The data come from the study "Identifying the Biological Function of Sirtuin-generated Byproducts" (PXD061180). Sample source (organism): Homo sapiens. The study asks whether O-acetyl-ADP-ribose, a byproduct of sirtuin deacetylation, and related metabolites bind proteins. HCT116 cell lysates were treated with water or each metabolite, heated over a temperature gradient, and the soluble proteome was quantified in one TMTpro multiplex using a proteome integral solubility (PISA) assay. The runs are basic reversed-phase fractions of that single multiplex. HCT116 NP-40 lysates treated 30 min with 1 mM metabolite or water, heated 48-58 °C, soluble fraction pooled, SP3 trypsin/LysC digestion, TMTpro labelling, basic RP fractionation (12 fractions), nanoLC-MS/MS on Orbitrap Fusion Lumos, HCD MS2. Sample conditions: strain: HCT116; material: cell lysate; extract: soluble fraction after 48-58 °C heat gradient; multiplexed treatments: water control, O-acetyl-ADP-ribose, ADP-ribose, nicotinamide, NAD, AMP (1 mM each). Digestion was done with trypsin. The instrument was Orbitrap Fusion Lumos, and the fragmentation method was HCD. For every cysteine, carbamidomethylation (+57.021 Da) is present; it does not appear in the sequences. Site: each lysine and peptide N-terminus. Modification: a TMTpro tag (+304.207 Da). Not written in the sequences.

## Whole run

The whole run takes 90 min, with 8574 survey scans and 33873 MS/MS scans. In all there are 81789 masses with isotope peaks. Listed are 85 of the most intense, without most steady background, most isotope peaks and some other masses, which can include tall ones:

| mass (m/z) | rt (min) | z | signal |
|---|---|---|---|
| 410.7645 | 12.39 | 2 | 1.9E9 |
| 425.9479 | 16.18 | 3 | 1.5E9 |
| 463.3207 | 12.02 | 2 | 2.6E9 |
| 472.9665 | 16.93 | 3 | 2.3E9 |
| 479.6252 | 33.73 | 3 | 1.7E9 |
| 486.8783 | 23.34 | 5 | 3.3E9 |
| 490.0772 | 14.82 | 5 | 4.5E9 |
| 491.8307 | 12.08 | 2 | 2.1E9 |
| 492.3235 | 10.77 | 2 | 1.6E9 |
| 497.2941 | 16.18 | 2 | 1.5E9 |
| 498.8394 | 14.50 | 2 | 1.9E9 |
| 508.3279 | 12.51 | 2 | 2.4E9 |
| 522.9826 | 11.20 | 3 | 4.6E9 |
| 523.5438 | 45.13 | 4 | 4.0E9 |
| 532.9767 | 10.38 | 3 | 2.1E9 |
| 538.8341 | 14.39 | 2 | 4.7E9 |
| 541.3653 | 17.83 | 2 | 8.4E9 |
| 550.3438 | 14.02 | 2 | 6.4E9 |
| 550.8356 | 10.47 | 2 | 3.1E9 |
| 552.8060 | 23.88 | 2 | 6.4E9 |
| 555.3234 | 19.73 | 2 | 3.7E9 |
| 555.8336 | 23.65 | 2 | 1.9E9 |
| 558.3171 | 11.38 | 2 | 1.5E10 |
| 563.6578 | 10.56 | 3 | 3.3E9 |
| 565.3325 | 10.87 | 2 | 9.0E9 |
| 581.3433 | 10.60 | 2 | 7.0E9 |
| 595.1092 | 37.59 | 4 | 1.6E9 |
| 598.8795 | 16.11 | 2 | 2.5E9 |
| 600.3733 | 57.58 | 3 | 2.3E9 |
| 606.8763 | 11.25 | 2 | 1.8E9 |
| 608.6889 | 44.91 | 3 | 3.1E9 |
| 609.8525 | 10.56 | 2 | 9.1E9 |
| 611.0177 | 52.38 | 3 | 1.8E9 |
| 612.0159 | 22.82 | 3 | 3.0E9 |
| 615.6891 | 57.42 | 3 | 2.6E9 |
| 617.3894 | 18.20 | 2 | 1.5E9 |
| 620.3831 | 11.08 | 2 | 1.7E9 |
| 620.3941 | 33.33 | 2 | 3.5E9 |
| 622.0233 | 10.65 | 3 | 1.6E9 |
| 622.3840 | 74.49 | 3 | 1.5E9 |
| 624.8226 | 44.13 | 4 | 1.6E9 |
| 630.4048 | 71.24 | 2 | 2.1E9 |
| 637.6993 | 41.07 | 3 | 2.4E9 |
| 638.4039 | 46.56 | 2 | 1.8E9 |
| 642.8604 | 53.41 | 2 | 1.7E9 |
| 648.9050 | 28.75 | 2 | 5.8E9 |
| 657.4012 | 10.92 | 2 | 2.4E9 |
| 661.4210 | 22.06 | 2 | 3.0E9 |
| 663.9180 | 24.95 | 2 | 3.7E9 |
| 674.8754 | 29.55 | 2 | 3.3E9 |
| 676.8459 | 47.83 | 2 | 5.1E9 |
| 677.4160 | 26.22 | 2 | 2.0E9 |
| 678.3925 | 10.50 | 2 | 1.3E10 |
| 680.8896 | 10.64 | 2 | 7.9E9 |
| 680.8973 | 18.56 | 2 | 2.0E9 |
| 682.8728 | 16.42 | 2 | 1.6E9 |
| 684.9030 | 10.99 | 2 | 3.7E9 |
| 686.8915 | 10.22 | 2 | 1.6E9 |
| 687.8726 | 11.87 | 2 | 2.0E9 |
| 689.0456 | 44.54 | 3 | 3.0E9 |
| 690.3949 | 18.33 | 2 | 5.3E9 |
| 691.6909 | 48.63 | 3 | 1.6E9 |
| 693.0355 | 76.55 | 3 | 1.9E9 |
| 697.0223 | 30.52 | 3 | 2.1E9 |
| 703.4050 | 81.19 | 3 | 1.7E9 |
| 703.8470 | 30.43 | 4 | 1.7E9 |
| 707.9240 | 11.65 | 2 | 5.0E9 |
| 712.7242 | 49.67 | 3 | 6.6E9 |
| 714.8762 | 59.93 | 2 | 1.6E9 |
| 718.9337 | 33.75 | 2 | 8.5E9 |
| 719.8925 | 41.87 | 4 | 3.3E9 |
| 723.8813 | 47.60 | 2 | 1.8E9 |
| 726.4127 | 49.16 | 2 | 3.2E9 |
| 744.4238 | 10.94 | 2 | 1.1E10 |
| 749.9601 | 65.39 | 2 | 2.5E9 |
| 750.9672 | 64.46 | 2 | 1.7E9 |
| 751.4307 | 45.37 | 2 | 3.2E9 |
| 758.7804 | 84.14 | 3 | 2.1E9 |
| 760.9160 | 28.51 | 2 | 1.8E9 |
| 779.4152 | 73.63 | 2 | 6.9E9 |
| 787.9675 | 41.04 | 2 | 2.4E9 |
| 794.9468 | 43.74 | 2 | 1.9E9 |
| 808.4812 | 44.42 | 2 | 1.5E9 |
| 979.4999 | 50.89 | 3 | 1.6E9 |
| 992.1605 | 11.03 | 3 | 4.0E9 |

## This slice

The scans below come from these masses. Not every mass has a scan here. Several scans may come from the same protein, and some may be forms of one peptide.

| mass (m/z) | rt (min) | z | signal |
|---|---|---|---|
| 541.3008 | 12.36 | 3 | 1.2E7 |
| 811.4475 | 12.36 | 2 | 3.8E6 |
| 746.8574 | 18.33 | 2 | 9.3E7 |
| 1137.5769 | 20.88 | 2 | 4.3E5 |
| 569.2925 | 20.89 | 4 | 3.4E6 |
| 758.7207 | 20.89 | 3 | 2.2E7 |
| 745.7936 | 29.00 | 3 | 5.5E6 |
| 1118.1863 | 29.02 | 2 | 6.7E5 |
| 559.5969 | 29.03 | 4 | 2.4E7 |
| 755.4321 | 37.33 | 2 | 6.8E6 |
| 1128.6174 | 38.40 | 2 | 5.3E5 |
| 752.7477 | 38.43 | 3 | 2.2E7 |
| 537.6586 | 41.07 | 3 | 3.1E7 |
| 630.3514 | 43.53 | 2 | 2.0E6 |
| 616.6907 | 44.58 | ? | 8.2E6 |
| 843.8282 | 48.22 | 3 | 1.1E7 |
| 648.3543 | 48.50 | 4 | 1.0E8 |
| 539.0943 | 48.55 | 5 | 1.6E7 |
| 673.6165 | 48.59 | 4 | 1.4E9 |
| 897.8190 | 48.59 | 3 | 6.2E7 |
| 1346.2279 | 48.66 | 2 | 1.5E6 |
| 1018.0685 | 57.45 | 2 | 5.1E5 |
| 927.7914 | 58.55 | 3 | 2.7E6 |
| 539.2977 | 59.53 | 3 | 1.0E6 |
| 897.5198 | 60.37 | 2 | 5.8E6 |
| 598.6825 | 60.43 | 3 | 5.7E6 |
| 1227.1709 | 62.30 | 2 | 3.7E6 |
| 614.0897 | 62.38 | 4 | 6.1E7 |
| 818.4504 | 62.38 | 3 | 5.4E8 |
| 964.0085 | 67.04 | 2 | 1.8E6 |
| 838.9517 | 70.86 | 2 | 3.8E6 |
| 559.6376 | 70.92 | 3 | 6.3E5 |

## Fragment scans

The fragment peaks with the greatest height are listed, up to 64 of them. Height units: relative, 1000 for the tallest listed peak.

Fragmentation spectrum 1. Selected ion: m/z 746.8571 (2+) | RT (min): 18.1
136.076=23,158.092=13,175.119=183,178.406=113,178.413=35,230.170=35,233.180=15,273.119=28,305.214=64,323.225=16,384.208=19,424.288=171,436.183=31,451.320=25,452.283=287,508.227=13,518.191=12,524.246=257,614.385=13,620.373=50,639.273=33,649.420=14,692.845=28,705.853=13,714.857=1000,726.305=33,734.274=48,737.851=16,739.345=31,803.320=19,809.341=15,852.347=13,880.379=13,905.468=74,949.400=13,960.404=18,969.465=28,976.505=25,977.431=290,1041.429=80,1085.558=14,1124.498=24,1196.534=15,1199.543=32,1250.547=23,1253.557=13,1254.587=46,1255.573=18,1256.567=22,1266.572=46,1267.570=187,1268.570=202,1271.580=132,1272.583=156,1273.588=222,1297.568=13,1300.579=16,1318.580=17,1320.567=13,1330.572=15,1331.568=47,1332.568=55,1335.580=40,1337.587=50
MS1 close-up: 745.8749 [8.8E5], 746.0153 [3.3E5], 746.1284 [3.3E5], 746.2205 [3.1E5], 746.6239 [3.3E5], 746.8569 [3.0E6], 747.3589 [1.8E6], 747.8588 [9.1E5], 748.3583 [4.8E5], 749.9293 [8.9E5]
Ion assignments:
precursor-CH4SO++: 714.857
y9-CH4SO: 977.431
b1: 452.283
y4: 524.246
y1: 175.119
a1: 424.288
y9: 1041.429
b6-CH4SO: 905.468
tag ion: 305.214
b3: 620.373
y5: 639.273
y6: 726.305
y3-NH3: 436.183
b6: 969.465
y2-NH3: 273.119
b7-CH4SO: 976.505
immonium Y: 136.076
precursor-H2O++: 737.851
b9-H2O: 1300.579
y7-CH4SO: 809.341
y8-CH4SO: 880.379
y1-NH3: 158.092
int PAM[Oxidation]SD: 518.191
Candidate: FPAM[Oxidation]SDAYDR (confidence 0.99)
Protein: Purine nucleoside phosphorylase (PNP, P00491)

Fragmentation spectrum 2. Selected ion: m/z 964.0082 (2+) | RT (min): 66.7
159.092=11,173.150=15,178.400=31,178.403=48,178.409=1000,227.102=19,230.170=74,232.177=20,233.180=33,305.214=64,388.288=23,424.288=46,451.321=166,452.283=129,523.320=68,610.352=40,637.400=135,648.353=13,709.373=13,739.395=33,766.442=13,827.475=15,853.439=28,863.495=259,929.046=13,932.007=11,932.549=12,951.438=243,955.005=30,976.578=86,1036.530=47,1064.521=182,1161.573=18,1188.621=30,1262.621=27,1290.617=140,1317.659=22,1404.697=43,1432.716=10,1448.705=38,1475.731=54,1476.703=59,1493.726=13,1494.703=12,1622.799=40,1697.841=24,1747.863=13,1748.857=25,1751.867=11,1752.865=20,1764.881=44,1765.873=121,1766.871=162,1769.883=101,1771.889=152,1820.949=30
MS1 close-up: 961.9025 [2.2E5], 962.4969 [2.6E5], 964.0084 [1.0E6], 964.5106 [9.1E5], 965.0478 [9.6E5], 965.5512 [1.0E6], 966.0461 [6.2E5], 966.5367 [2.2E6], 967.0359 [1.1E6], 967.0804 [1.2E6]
Ion assignments:
y4: 863.495
b6: 951.438
b7: 1064.521
y1: 451.321
b9: 1290.617
y2: 637.400
b1: 452.283
y5: 976.578
b2: 523.320
tag ion: 305.214
b10: 1476.703
y10: 1475.731
a7: 1036.530
a1: 424.288
y9: 1404.697
b3: 610.352
a10: 1448.705
b4: 739.395
precursor-H2O++: 955.005
y7: 1188.621
a9: 1262.621
y8: 1317.659
int PE: 227.102
b8: 1161.573
y3: 766.442
immonium W: 159.092
Candidate: FASEN[Ammonia-loss]DLPEWK (confidence 0.50) or another sequence or form (confidence 0.50)
Protein: Ran-specific GTPase-activating protein (RANBP1, P43487), if the peptide is right

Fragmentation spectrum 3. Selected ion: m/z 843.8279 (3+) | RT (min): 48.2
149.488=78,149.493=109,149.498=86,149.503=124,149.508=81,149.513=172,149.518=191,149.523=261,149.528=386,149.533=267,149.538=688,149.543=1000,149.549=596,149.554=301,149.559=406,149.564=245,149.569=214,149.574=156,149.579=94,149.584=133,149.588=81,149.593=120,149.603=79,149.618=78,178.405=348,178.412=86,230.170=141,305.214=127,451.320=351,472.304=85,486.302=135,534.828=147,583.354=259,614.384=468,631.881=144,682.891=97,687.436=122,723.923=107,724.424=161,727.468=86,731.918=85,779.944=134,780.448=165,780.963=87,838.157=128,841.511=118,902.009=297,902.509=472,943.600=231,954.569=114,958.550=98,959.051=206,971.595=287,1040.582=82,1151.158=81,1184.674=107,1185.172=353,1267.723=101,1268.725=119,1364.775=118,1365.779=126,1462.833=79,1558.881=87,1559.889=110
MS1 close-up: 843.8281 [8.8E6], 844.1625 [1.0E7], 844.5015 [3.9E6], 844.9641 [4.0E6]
Ion assignments:
b14++ M+1: 902.509
y2: 614.384
y1: 451.320
b14++: 902.009
b6: 971.595
b8++: 583.354
a6: 943.600
b15++ M+1: 959.051
y11++ M+1: 780.448
b11++ M+1: 724.424
b7++: 534.828
b9++: 631.881
b6++: 486.302
y11++: 779.944
precursor-NH3+++: 838.157
tag ion: 305.214
y9 M+1: 1365.779
y8 M+1: 1268.725
y9: 1364.775
y4: 841.511
b6-NH3: 954.569
y11 M+1: 1559.889
b11++: 723.923
y8: 1267.723
b15++: 958.550
y9++: 682.891
y11: 1558.881
y3: 727.468
Candidate: SVQRPVPPPPSLENIYK (confidence 0.99)
Protein: Uracil-DNA glycosylase (UNG, P13051)

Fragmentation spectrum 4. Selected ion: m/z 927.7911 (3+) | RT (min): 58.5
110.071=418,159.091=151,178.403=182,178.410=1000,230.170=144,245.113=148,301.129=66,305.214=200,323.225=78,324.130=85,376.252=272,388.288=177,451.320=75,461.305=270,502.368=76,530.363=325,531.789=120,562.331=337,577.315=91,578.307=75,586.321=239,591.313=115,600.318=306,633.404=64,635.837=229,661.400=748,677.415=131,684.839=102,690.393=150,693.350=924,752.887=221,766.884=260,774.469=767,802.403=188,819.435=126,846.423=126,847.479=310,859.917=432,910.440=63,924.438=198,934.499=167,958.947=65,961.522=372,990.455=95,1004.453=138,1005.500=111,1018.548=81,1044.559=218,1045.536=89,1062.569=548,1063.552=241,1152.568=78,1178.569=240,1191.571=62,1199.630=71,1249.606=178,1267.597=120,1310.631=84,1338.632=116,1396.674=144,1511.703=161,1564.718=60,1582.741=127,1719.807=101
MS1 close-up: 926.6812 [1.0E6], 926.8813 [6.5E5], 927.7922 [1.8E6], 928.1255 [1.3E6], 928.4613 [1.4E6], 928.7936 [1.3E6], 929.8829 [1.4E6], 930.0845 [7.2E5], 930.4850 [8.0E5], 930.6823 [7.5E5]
Ion assignments:
b9++: 693.350
y4: 774.469
b3: 661.400
b6: 1062.569
b12++: 859.917
immonium H: 110.071
b5: 961.522
b2: 562.331
int PK: 530.363
b4: 847.479
b7++: 600.318
b1: 376.252
b10++: 766.884
y7: 1178.569
b8++: 635.837
b6-H2O: 1044.559
tag ion: 305.214
b13++: 924.438
b11++: 802.403
y8: 1249.606
y5: 934.499
y10: 1511.703
immonium W: 159.091
int CPK: 690.393
y2: 245.113
y9: 1396.674
b14++: 1004.453
y3: 677.415
y11: 1582.741
int ECPK: 819.435
b7-H2O++: 591.313
b9-NH3++: 684.839
y12: 1719.807
b6-NH3: 1045.536
int HAD: 324.130
int PK-CO: 502.368
b7: 1199.630
int WN: 301.129
y14-H2O++: 958.947
a3: 633.404
y11-H2O: 1564.718
Candidate: AWVWNTHADFADECPKPE (confidence 0.99)
Protein: Ran-specific GTPase-activating protein (RANBP1, P43487)

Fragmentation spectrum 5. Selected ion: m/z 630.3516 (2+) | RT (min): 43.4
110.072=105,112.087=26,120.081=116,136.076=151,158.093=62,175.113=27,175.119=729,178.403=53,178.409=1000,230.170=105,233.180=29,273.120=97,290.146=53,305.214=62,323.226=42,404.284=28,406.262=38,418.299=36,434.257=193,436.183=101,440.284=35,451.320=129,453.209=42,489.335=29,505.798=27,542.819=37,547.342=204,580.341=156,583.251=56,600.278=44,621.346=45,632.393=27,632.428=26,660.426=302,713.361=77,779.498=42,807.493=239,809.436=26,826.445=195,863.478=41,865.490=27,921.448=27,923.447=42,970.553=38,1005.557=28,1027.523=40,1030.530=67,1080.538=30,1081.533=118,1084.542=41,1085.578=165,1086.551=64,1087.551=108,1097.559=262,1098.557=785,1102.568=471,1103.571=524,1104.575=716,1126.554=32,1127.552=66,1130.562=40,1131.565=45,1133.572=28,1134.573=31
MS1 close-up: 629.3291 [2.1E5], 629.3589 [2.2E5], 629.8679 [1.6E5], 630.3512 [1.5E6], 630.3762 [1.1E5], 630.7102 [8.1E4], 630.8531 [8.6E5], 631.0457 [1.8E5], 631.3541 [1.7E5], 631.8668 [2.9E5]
Ion assignments:
y1: 175.119
b3: 660.426
b4: 807.493
b2: 547.342
y6: 826.445
b1: 434.257
b6: 1085.578
immonium Y: 136.076
immonium F: 120.081
y3-NH3: 436.183
y2-NH3: 273.120
y5: 713.361
y1-NH3: 158.093
tag ion: 305.214
y4-NH3: 583.251
y2: 290.146
precursor-H2O++: 621.346
y4: 600.278
a4: 779.498
y3: 453.209
b5: 970.553
a1: 406.262
a3: 632.428
immonium R-NH3: 112.087
Candidate: EILFYDR (confidence 0.99)
Protein: RNA cytosine C(5)-methyltransferase NSUN2 (NSUN2, Q08J23)

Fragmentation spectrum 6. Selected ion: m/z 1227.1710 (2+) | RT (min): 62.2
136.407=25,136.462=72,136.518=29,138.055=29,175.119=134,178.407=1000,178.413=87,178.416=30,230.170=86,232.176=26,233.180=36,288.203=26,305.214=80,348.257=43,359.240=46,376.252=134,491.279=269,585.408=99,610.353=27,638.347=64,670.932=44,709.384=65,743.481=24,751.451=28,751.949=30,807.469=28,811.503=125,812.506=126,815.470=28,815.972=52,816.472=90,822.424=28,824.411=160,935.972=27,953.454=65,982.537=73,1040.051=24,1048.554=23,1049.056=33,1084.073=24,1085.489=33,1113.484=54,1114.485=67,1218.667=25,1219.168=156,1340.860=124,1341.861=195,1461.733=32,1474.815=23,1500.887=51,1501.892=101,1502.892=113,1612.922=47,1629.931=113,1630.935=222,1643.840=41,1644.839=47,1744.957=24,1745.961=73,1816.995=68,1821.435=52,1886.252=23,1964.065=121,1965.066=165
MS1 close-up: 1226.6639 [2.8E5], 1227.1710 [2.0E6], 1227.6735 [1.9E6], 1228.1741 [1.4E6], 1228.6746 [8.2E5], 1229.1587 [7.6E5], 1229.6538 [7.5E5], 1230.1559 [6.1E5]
Ion assignments:
b2: 491.279
y11 M+1: 1630.935
y9 M+1: 1341.861
b5: 824.411
b1: 376.252
y1: 175.119
y7 M+1: 812.506
y7: 811.503
y9: 1340.860
y11: 1629.931
y5: 585.408
y11++ M+2: 816.472
tag ion: 305.214
b7 M+1: 1114.485
b4: 709.384
b6: 953.454
b3: 638.347
b7: 1113.484
y11++ M+1: 815.972
y10: 1500.887
y3: 359.240
y9++: 670.932
a1: 348.257
a7: 1085.489
y11++: 815.470
a3: 610.353
y2: 288.203
precursor-NH3++: 1218.667
y12: 1744.957
Candidate: ADFADECPKPELLAIR (confidence 0.99)
Protein: Ran-specific GTPase-activating protein (RANBP1, P43487)

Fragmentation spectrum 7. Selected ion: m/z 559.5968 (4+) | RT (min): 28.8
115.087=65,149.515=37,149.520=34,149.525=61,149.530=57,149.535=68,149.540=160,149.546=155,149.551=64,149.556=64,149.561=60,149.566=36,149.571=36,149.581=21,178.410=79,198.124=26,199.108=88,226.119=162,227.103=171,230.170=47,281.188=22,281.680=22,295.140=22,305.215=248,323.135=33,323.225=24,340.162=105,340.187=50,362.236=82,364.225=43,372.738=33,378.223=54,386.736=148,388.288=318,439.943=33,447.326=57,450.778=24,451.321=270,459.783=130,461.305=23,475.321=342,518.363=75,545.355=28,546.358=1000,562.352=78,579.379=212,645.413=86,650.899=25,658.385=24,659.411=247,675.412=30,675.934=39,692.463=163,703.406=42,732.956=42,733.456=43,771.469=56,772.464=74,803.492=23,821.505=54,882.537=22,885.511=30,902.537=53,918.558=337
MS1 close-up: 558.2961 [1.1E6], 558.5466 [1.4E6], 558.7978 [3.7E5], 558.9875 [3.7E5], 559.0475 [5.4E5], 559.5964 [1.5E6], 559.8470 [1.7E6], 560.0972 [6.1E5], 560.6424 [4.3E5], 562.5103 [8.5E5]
Ion assignments:
b3: 546.358
b2: 475.321
y5: 918.558
y1: 451.321
tag ion: 305.215
b7++: 659.411
y2: 579.379
int PE: 227.103
y3: 692.463
int PQ: 226.119
y5++: 459.783
int PQN: 340.162
int PE-CO: 199.108
b1: 362.236
y2-NH3: 562.352
a3: 518.363
b9++: 772.464
a2: 447.326
b5: 771.469
y4: 821.505
int PEL: 340.187
y7++ M+1: 733.456
y7++: 732.956
y6++: 675.934
int QNK: 675.412
b6: 885.511
int PQ-CO: 198.124
b7-NH3++: 650.899
y5-H2O++: 450.778
y4-H2O: 803.492
y2-NH3++: 281.680
Candidate: GLAPQNKPELQK (confidence 0.99)
Protein: Protein FAM107B (FAM107B, Q9H098)

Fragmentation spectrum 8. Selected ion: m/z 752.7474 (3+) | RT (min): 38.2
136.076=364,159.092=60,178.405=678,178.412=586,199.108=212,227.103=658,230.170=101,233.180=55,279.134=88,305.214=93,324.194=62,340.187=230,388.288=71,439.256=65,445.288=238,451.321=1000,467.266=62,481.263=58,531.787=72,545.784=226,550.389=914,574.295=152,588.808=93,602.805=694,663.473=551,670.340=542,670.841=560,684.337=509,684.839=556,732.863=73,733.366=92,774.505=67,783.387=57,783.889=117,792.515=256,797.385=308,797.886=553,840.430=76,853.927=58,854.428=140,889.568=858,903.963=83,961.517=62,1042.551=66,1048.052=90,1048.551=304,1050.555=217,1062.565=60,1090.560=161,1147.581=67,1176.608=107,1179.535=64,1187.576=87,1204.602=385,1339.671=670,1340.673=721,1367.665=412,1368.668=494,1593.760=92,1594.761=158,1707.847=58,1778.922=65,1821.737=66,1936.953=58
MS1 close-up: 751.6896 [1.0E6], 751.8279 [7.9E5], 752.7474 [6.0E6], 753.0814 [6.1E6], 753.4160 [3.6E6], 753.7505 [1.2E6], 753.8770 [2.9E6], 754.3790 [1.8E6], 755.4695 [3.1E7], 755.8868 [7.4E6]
Ion assignments:
y1: 451.321
y2: 550.389
y5: 889.568
a10 M+1: 1340.673
b9++: 602.805
a10: 1339.671
int PE: 227.103
b10++ M+1: 684.839
b12++ M+1: 797.886
y3: 663.473
b10++: 684.337
b10 M+1: 1368.668
b10: 1367.665
b9: 1204.602
immonium Y: 136.076
b12++: 797.385
y4: 792.515
y5++: 445.288
int PEI: 340.187
b7++: 545.784
int PE-CO: 199.108
b7: 1090.560
b12 M+1: 1594.761
b8++: 574.295
a9: 1176.608
tag ion: 305.214
b11++ M+1: 733.366
b12: 1593.760
b9-NH3: 1187.576
b11++: 732.863
y4-H2O: 774.505
b8: 1147.581
int PEIV: 439.256
b6: 961.517
b3++: 324.194
immonium W: 159.092
a7: 1062.565
b13++: 853.927
b6++: 481.263
Candidate: RGEAGWEGGYPEIVK (confidence 0.99)
Protein: RNA cytosine C(5)-methyltransferase NSUN2 (NSUN2, Q08J23)

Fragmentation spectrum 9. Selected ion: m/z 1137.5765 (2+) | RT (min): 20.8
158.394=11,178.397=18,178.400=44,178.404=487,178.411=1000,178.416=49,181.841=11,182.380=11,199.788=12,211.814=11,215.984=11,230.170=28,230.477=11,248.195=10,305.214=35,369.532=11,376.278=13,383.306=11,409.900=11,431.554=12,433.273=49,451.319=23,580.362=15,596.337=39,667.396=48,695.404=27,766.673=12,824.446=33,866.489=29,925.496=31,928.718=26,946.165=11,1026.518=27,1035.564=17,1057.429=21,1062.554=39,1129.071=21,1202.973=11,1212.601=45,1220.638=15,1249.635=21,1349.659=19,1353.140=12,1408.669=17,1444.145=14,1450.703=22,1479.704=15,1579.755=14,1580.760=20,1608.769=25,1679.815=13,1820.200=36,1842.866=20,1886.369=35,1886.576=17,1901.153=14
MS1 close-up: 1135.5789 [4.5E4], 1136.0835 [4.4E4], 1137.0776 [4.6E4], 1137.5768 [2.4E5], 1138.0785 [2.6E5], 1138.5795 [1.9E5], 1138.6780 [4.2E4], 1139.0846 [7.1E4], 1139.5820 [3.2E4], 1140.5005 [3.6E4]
Ion assignments:
b1: 433.273
y3: 667.396
y7: 1212.601
b2: 596.337
b6: 1062.554
tag ion: 305.214
b4: 824.446
b5: 925.496
y5: 866.489
y6: 1026.518
b3: 695.404
y1: 451.319
y9: 1450.703
precursor-NH3++: 1129.071
y10 M+1: 1580.760
y8: 1349.659
b8: 1408.669
y2: 580.362
b9: 1479.704
y10: 1579.755
Candidate: QYVETHWCAQSEK (confidence 0.99)
Protein: Importin-9 (IPO9, Q96P70)

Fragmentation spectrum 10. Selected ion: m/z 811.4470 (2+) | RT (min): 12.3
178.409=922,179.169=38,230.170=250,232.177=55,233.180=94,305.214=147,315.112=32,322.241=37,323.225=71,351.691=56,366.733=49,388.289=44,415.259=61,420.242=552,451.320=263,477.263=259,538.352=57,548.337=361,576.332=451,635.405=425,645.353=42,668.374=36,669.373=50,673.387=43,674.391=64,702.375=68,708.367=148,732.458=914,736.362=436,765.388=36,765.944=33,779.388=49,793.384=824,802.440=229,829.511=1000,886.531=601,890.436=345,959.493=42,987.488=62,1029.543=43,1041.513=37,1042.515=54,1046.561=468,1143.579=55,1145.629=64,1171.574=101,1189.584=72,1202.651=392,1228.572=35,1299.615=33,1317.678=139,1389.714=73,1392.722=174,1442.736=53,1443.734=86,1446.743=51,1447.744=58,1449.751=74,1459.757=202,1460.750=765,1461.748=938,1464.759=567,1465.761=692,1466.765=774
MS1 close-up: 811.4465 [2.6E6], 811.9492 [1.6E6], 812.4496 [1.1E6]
Ion assignments:
y5: 829.511
y4: 732.458
b5: 793.384
y6: 886.531
b1: 420.242
y7: 1046.561
b3: 576.332
b4: 736.362
y3: 635.405
y9: 1202.651
a3: 548.337
b6: 890.436
y1: 451.320
b2: 477.263
precursor-H2O++: 802.440
a4: 708.367
tag ion: 305.214
b9: 1171.574
y8: 1145.629
b7: 987.488
y5++: 415.259
y2: 538.352
a9: 1143.579
y7-NH3: 1029.543
a7: 959.493
a5: 765.388
int CGP: 315.112
Candidate: DGVCGPPPSK (confidence 0.99)
Protein: RNA cytosine C(5)-methyltransferase NSUN2 (NSUN2, Q08J23)

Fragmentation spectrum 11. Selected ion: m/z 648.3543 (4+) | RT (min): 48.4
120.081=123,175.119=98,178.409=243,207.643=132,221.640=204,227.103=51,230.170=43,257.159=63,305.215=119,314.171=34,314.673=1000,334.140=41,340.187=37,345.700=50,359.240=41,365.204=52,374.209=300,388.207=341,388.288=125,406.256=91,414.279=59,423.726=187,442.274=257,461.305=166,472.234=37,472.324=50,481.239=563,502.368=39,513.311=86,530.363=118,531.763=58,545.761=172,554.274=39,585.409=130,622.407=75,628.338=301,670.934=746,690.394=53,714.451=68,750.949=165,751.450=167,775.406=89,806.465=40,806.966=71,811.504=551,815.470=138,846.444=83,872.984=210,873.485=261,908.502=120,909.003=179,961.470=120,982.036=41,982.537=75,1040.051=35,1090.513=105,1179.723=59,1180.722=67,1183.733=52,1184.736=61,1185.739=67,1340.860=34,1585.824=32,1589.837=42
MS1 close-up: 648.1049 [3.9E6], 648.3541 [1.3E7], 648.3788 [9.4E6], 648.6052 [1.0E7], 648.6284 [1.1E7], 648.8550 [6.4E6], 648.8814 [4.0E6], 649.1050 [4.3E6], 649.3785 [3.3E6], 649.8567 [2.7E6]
Compared with scan 6, this peptide measures about 137.06 Da heavier. Shared peaks include that scan's y1, y3, y5, y7, y9, y9++ and y11++. Shifted by that mass: that scan's b1 to 513.311 (b2 here), b2 to 628.338 (b3 here), b3 to 775.406 (b4 here), b4 to 846.444 (b5 here), b5 to 961.470 (b6 here).
Ion assignments:
b3++: 314.673
y9++: 670.934
b6++: 481.239
y7: 811.504
b4++: 388.207
b3: 628.338
y12++ M+1: 873.485
b1: 442.274
y12++: 872.984
b1++: 221.640
b5++: 423.726
y13++ M+1: 909.003
b7++: 545.761
y10++ M+1: 751.450
y10++: 750.949
y11++: 815.470
y5: 585.409
immonium F: 120.081
b6: 961.470
y13++: 908.502
tag ion: 305.215
int PK: 530.363
b7: 1090.513
y1: 175.119
y7++: 406.256
b4: 775.406
b2: 513.311
b5: 846.444
y14++ M+1: 982.537
y8++: 622.407
y11-H2O++ M+1: 806.966
y6: 714.451
b2++: 257.159
a1: 414.279
int CPK: 690.394
int PE: 227.103
y4: 472.324
int ADF: 334.140
y3: 359.240
y14++: 982.036
y11-H2O++: 806.465
int PK-CO: 502.368
int PEL: 340.187
b6-H2O++: 472.234
y9: 1340.860
Candidate: HADFADECPKPELLAIR (confidence 0.99)
Protein: Ran-specific GTPase-activating protein (RANBP1, P43487)

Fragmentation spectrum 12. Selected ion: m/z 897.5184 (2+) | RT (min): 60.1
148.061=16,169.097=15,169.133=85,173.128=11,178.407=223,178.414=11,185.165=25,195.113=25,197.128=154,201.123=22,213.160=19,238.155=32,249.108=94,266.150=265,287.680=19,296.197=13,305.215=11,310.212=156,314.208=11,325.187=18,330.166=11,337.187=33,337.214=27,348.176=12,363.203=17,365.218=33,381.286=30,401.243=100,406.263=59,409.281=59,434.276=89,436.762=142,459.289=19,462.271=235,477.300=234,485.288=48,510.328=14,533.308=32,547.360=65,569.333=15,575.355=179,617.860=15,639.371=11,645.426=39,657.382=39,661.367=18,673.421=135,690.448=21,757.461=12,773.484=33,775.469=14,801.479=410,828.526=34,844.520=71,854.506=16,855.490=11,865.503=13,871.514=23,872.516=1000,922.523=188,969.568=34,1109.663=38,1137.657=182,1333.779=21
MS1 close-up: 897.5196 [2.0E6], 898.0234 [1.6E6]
Ion assignments:
b6: 872.516
b5: 801.479
int APP: 266.150
int PPAPV: 462.271
b2: 477.300
y9: 922.523
b9: 1137.657
int PPAPVI: 575.355
int PVI: 310.212
int PV: 197.128
b4: 673.421
y2: 249.108
int PV-CO: 169.133
a6: 844.520
int PVIV: 409.281
b1: 406.263
y6: 657.382
a4: 645.426
a9: 1109.663
b7: 969.568
int PAPV: 365.218
a5: 773.484
int APPA: 337.187
int PP: 195.113
int VI-CO: 185.165
int VT: 201.123
b11: 1333.779
b2-H2O: 459.289
int VI: 213.160
int PVQ: 325.187
int PPAP: 363.203
b6-H2O: 854.506
y1: 148.061
int AP: 169.097
int PVIVT: 510.328
int IVT-H2O: 296.197
y3: 348.176
b6-NH3: 855.490
int VT-CO: 173.128
y6-H2O: 639.371
tag ion: 305.215
int IVT: 314.208
y3-H2O: 330.166
Candidate: TAPVQAPPAPVIVTE (confidence 0.99)
Protein: Protein CDV3 homolog (CDV3, Q9UKY7)

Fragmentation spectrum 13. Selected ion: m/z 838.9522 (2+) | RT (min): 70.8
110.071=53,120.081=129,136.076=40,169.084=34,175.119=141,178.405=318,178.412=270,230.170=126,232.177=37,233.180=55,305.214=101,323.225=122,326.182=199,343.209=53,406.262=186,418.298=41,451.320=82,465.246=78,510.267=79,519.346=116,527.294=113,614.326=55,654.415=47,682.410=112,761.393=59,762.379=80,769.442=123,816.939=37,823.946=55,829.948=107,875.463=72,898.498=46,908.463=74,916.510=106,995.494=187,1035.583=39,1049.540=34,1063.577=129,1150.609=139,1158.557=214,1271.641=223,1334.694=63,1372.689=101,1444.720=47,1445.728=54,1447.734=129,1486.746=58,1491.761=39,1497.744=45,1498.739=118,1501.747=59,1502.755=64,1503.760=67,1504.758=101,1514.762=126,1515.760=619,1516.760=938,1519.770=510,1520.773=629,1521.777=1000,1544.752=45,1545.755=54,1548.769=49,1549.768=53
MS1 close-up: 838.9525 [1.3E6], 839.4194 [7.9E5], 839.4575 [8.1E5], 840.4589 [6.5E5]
Ion assignments:
y11: 1271.641
y10: 1158.557
y3-NH3: 326.182
y9: 995.494
b1: 406.262
y1: 175.119
b7: 1150.609
b6: 1063.577
immonium F: 120.081
b4: 769.442
b2: 519.346
y5: 527.294
b3: 682.410
precursor-H2O++: 829.948
b5: 916.510
tag ion: 305.214
y5-NH3: 510.267
y8: 908.463
b9: 1334.694
y7: 761.393
y6: 614.326
y3: 343.209
a3: 654.415
b5-H2O: 898.498
immonium Y: 136.076
a6: 1035.583
Candidate: TLYSFFSPSPAR (confidence 0.99)
Protein: Uracil-DNA glycosylase (UNG, P13051)

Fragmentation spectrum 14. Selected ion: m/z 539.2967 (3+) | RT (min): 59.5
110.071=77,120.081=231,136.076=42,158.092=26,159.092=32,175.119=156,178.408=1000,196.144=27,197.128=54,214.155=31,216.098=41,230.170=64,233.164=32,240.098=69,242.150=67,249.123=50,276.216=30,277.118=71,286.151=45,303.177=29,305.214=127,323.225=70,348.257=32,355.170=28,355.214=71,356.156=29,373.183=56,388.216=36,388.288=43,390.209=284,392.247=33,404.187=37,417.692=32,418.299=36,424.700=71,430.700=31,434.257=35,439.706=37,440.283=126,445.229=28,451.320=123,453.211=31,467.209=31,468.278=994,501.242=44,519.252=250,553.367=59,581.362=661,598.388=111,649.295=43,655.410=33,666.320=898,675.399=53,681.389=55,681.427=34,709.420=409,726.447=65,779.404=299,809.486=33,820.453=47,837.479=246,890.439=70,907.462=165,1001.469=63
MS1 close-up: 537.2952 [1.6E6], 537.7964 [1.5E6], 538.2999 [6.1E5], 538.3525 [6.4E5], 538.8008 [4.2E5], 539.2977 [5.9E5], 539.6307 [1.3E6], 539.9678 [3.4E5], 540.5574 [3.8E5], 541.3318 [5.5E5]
Ion assignments:
b1: 468.278
y5: 666.320
b2: 581.362
b3: 709.420
y6: 779.404
y3: 390.209
y4: 519.252
b4: 837.479
immonium F: 120.081
y7: 907.462
y1: 175.119
tag ion: 305.214
a1: 440.283
int FE: 277.118
y7-NH3: 890.439
int LQ: 242.150
a2: 553.367
y3-NH3: 373.183
int FE-CO: 249.123
b4-NH3: 820.453
y2-NH3: 286.151
y4-H2O: 501.242
y5-NH3: 649.295
immonium Y: 136.076
int SQ: 216.098
a3: 681.427
a4: 809.486
int LQ-CO: 214.155
y2: 303.177
y7-H2O++: 445.229
y1-NH3: 158.092
Candidate: YLQQIFESQR (confidence 0.99)
Protein: SWI/SNF-related matrix-associated actin-dependent regulator of chromatin subfamily D member 1 (SMARCD1, Q96GM5)

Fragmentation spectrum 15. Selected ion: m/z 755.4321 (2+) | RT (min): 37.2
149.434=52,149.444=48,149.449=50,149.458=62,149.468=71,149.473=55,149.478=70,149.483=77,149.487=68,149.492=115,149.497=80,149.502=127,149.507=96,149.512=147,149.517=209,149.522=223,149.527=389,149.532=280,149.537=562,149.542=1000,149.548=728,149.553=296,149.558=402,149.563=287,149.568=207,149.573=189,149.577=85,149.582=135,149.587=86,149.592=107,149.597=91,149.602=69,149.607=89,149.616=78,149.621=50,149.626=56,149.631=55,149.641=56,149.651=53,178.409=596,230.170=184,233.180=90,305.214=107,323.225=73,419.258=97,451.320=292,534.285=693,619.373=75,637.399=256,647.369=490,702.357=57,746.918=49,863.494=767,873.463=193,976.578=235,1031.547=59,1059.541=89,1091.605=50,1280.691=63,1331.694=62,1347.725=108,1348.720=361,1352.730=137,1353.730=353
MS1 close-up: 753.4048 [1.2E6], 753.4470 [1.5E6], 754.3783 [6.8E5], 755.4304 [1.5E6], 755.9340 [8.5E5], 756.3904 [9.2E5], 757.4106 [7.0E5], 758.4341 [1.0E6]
Ion assignments:
y4: 863.494
b2: 534.285
b3: 647.369
y1: 451.320
y2: 637.399
y5: 976.578
b5: 873.463
tag ion: 305.214
b1: 419.258
b6: 1059.541
a3: 619.373
a6: 1031.547
y6: 1091.605
precursor-NH3++: 746.918
Candidate: NDLPEWK (confidence 0.95)
Protein: Ran-specific GTPase-activating protein (RANBP1, P43487) (or a close relative)

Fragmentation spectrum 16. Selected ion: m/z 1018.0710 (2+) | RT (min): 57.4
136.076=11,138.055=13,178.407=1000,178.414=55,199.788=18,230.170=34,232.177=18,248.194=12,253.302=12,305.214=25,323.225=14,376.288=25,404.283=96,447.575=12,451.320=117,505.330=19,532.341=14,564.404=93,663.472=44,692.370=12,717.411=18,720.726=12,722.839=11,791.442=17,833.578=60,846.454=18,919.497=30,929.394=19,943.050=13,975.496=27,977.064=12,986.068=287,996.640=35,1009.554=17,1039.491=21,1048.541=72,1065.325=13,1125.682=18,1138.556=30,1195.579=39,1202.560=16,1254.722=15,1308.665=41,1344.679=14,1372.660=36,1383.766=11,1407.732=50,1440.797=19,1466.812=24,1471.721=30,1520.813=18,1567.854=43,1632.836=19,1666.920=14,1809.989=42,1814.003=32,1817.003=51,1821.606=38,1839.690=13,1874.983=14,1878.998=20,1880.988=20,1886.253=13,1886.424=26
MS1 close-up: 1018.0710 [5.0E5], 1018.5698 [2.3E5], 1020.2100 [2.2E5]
Ion assignments:
precursor-CH4SO++: 986.068
y1: 451.320
b1: 404.283
y2: 564.404
y5: 833.578
b10-CH4SO: 1407.732
y3: 663.472
y11-CH4SO: 1567.854
b9-CH4SO: 1308.665
b8-CH4SO: 1195.579
b9: 1372.660
y6: 996.640
b7-CH4SO: 1138.556
b10: 1471.721
b6-CH4SO: 975.496
a1: 376.288
tag ion: 305.214
y10-CH4SO: 1466.812
b6: 1039.491
b2: 505.330
b5-CH4SO: 846.454
b11-CH4SO: 1520.813
b4-CH4SO: 717.411
y7: 1125.682
precursor-NH3++: 1009.554
b7: 1202.560
y8: 1254.722
y9: 1383.766
immonium Y: 136.076
Candidate: VTM[Oxidation]EEEYGLVLK (confidence 0.99)
Protein: Cerebellar degeneration-related protein 2 (CDR2, Q01850)

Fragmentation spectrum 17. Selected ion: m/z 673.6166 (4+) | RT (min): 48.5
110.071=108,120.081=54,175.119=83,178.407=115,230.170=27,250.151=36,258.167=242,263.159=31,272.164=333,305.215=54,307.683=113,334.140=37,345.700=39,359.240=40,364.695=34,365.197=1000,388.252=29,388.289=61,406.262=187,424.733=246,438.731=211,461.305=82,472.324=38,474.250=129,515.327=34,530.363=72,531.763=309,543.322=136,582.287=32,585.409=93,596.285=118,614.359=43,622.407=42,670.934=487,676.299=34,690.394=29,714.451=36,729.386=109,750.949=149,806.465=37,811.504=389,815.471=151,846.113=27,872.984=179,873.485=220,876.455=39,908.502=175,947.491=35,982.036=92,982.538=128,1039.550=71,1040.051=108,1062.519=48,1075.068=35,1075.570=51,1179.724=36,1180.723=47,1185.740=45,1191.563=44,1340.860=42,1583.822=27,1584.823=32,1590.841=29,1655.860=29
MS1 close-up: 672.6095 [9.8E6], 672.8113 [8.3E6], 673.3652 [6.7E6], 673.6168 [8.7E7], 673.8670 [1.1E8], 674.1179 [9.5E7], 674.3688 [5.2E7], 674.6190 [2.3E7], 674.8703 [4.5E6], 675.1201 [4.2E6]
Compared with scan 11, this peptide measures about 101.05 Da heavier. Shared peaks include scan 11's y8++, y9, y9++, y10++, y11++, y12++, y13++ and y14++. Moved by the same mass, divided by the ion's charge: that scan's b1 to 543.322 (b2 here), b1++ to 272.164 (b2++ here), b2 to 614.359 (b3 here), b2++ to 307.683 (b3++ here), b3 to 729.386 (b4 here).
Ion assignments:
b4++: 365.197
y9++: 670.934
y7: 811.504
b2++: 272.164
b7++: 531.763
y12++ M+1: 873.485
b5++: 438.731
b1: 406.262
y12++: 872.984
y13++: 908.502
y11++: 815.471
y10++: 750.949
b2: 543.322
b6++: 474.250
y14++ M+1: 982.538
b8++: 596.285
b3++: 307.683
b4: 729.386
immonium H: 110.071
y15++ M+1: 1040.051
y5: 585.409
y14++: 982.036
y1: 175.119
int PK: 530.363
y15++: 1039.550
immonium F: 120.081
tag ion: 305.215
y16++ M+1: 1075.570
b7: 1062.519
b8: 1191.563
b3: 614.359
y9: 1340.860
y8++: 622.407
y3: 359.240
b5: 876.455
y4: 472.324
int ADF: 334.140
y11-H2O++: 806.465
y6: 714.451
b6: 947.491
y16++: 1075.068
a2: 515.327
b9++: 676.299
b2-H2O++: 263.159
int CPK: 690.394
Candidate: THADFADECPKPELLAIR (confidence 0.99)
Protein: Ran-specific GTPase-activating protein (RANBP1, P43487)

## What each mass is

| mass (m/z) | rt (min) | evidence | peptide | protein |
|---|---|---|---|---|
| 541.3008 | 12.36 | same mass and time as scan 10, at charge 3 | DGVCGPPPSK | NSUN2 |
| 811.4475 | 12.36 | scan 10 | DGVCGPPPSK | NSUN2 |
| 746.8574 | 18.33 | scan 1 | FPAM[Oxidation]SDAYDR | PNP |
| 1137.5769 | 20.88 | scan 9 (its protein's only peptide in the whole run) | QYVETHWCAQSEK | IPO9 (rests on one peptide) |
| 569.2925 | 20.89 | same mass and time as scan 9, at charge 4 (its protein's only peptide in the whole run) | QYVETHWCAQSEK | IPO9 (rests on one peptide) |
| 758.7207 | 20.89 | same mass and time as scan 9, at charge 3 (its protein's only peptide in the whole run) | QYVETHWCAQSEK | IPO9 (rests on one peptide) |
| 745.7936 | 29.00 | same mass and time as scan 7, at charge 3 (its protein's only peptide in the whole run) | GLAPQNKPELQK | FAM107B (rests on one peptide) |
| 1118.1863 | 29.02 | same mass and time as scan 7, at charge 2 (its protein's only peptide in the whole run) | GLAPQNKPELQK | FAM107B (rests on one peptide) |
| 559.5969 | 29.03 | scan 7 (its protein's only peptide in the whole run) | GLAPQNKPELQK | FAM107B (rests on one peptide) |
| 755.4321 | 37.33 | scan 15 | NDLPEWK | RANBP1 (or a close relative) |
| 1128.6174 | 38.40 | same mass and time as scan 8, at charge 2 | RGEAGWEGGYPEIVK | NSUN2 |
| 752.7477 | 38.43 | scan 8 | RGEAGWEGGYPEIVK | NSUN2 |
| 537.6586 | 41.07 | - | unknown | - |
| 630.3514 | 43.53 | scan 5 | EILFYDR | NSUN2 |
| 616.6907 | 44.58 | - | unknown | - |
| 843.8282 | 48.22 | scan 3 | SVQRPVPPPPSLENIYK | UNG |
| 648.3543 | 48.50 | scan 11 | HADFADECPKPELLAIR | RANBP1 |
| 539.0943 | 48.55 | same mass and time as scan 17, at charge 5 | THADFADECPKPELLAIR | RANBP1 |
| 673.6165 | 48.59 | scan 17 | THADFADECPKPELLAIR | RANBP1 |
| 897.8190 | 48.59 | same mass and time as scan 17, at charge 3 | THADFADECPKPELLAIR | RANBP1 |
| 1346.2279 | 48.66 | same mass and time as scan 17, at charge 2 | THADFADECPKPELLAIR | RANBP1 |
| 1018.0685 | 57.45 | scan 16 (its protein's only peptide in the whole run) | VTM[Oxidation]EEEYGLVLK | CDR2 (rests on one peptide) |
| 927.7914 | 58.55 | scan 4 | AWVWNTHADFADECPKPE | RANBP1 |
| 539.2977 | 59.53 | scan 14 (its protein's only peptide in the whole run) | YLQQIFESQR | SMARCD1 (rests on one peptide) |
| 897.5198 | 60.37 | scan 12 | TAPVQAPPAPVIVTE | CDV3 |
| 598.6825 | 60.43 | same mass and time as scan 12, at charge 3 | TAPVQAPPAPVIVTE | CDV3 |
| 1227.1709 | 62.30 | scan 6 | ADFADECPKPELLAIR | RANBP1 |
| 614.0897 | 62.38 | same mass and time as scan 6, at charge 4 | ADFADECPKPELLAIR | RANBP1 |
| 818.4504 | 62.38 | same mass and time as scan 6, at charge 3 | ADFADECPKPELLAIR | RANBP1 |
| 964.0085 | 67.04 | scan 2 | FASEN[Ammonia-loss]DLPEWK (uncertain) | RANBP1, if the peptide is right |
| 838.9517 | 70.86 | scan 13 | TLYSFFSPSPAR | UNG |
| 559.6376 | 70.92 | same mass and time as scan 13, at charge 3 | TLYSFFSPSPAR | UNG |

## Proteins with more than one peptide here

- Scans 3 and 13: 2 peptides of Uracil-DNA glycosylase (UNG, P13051). These scans cover residues 6-17 and 168-184 of its 313 residues.
- Scans 4, 6, 11, 15 and 17: 5 peptides of Ran-specific GTPase-activating protein (RANBP1, P43487). These scans cover residues 62-68 and 119-141 of its 201 residues. 1 of the peptides could also come from a close relative. Scan 2 may belong here too.
- Scans 5, 8 and 10: 3 peptides of RNA cytosine C(5)-methyltransferase NSUN2 (NSUN2, Q08J23). These scans cover residues 29-43, 258-264 and 499-508 of its 767 residues.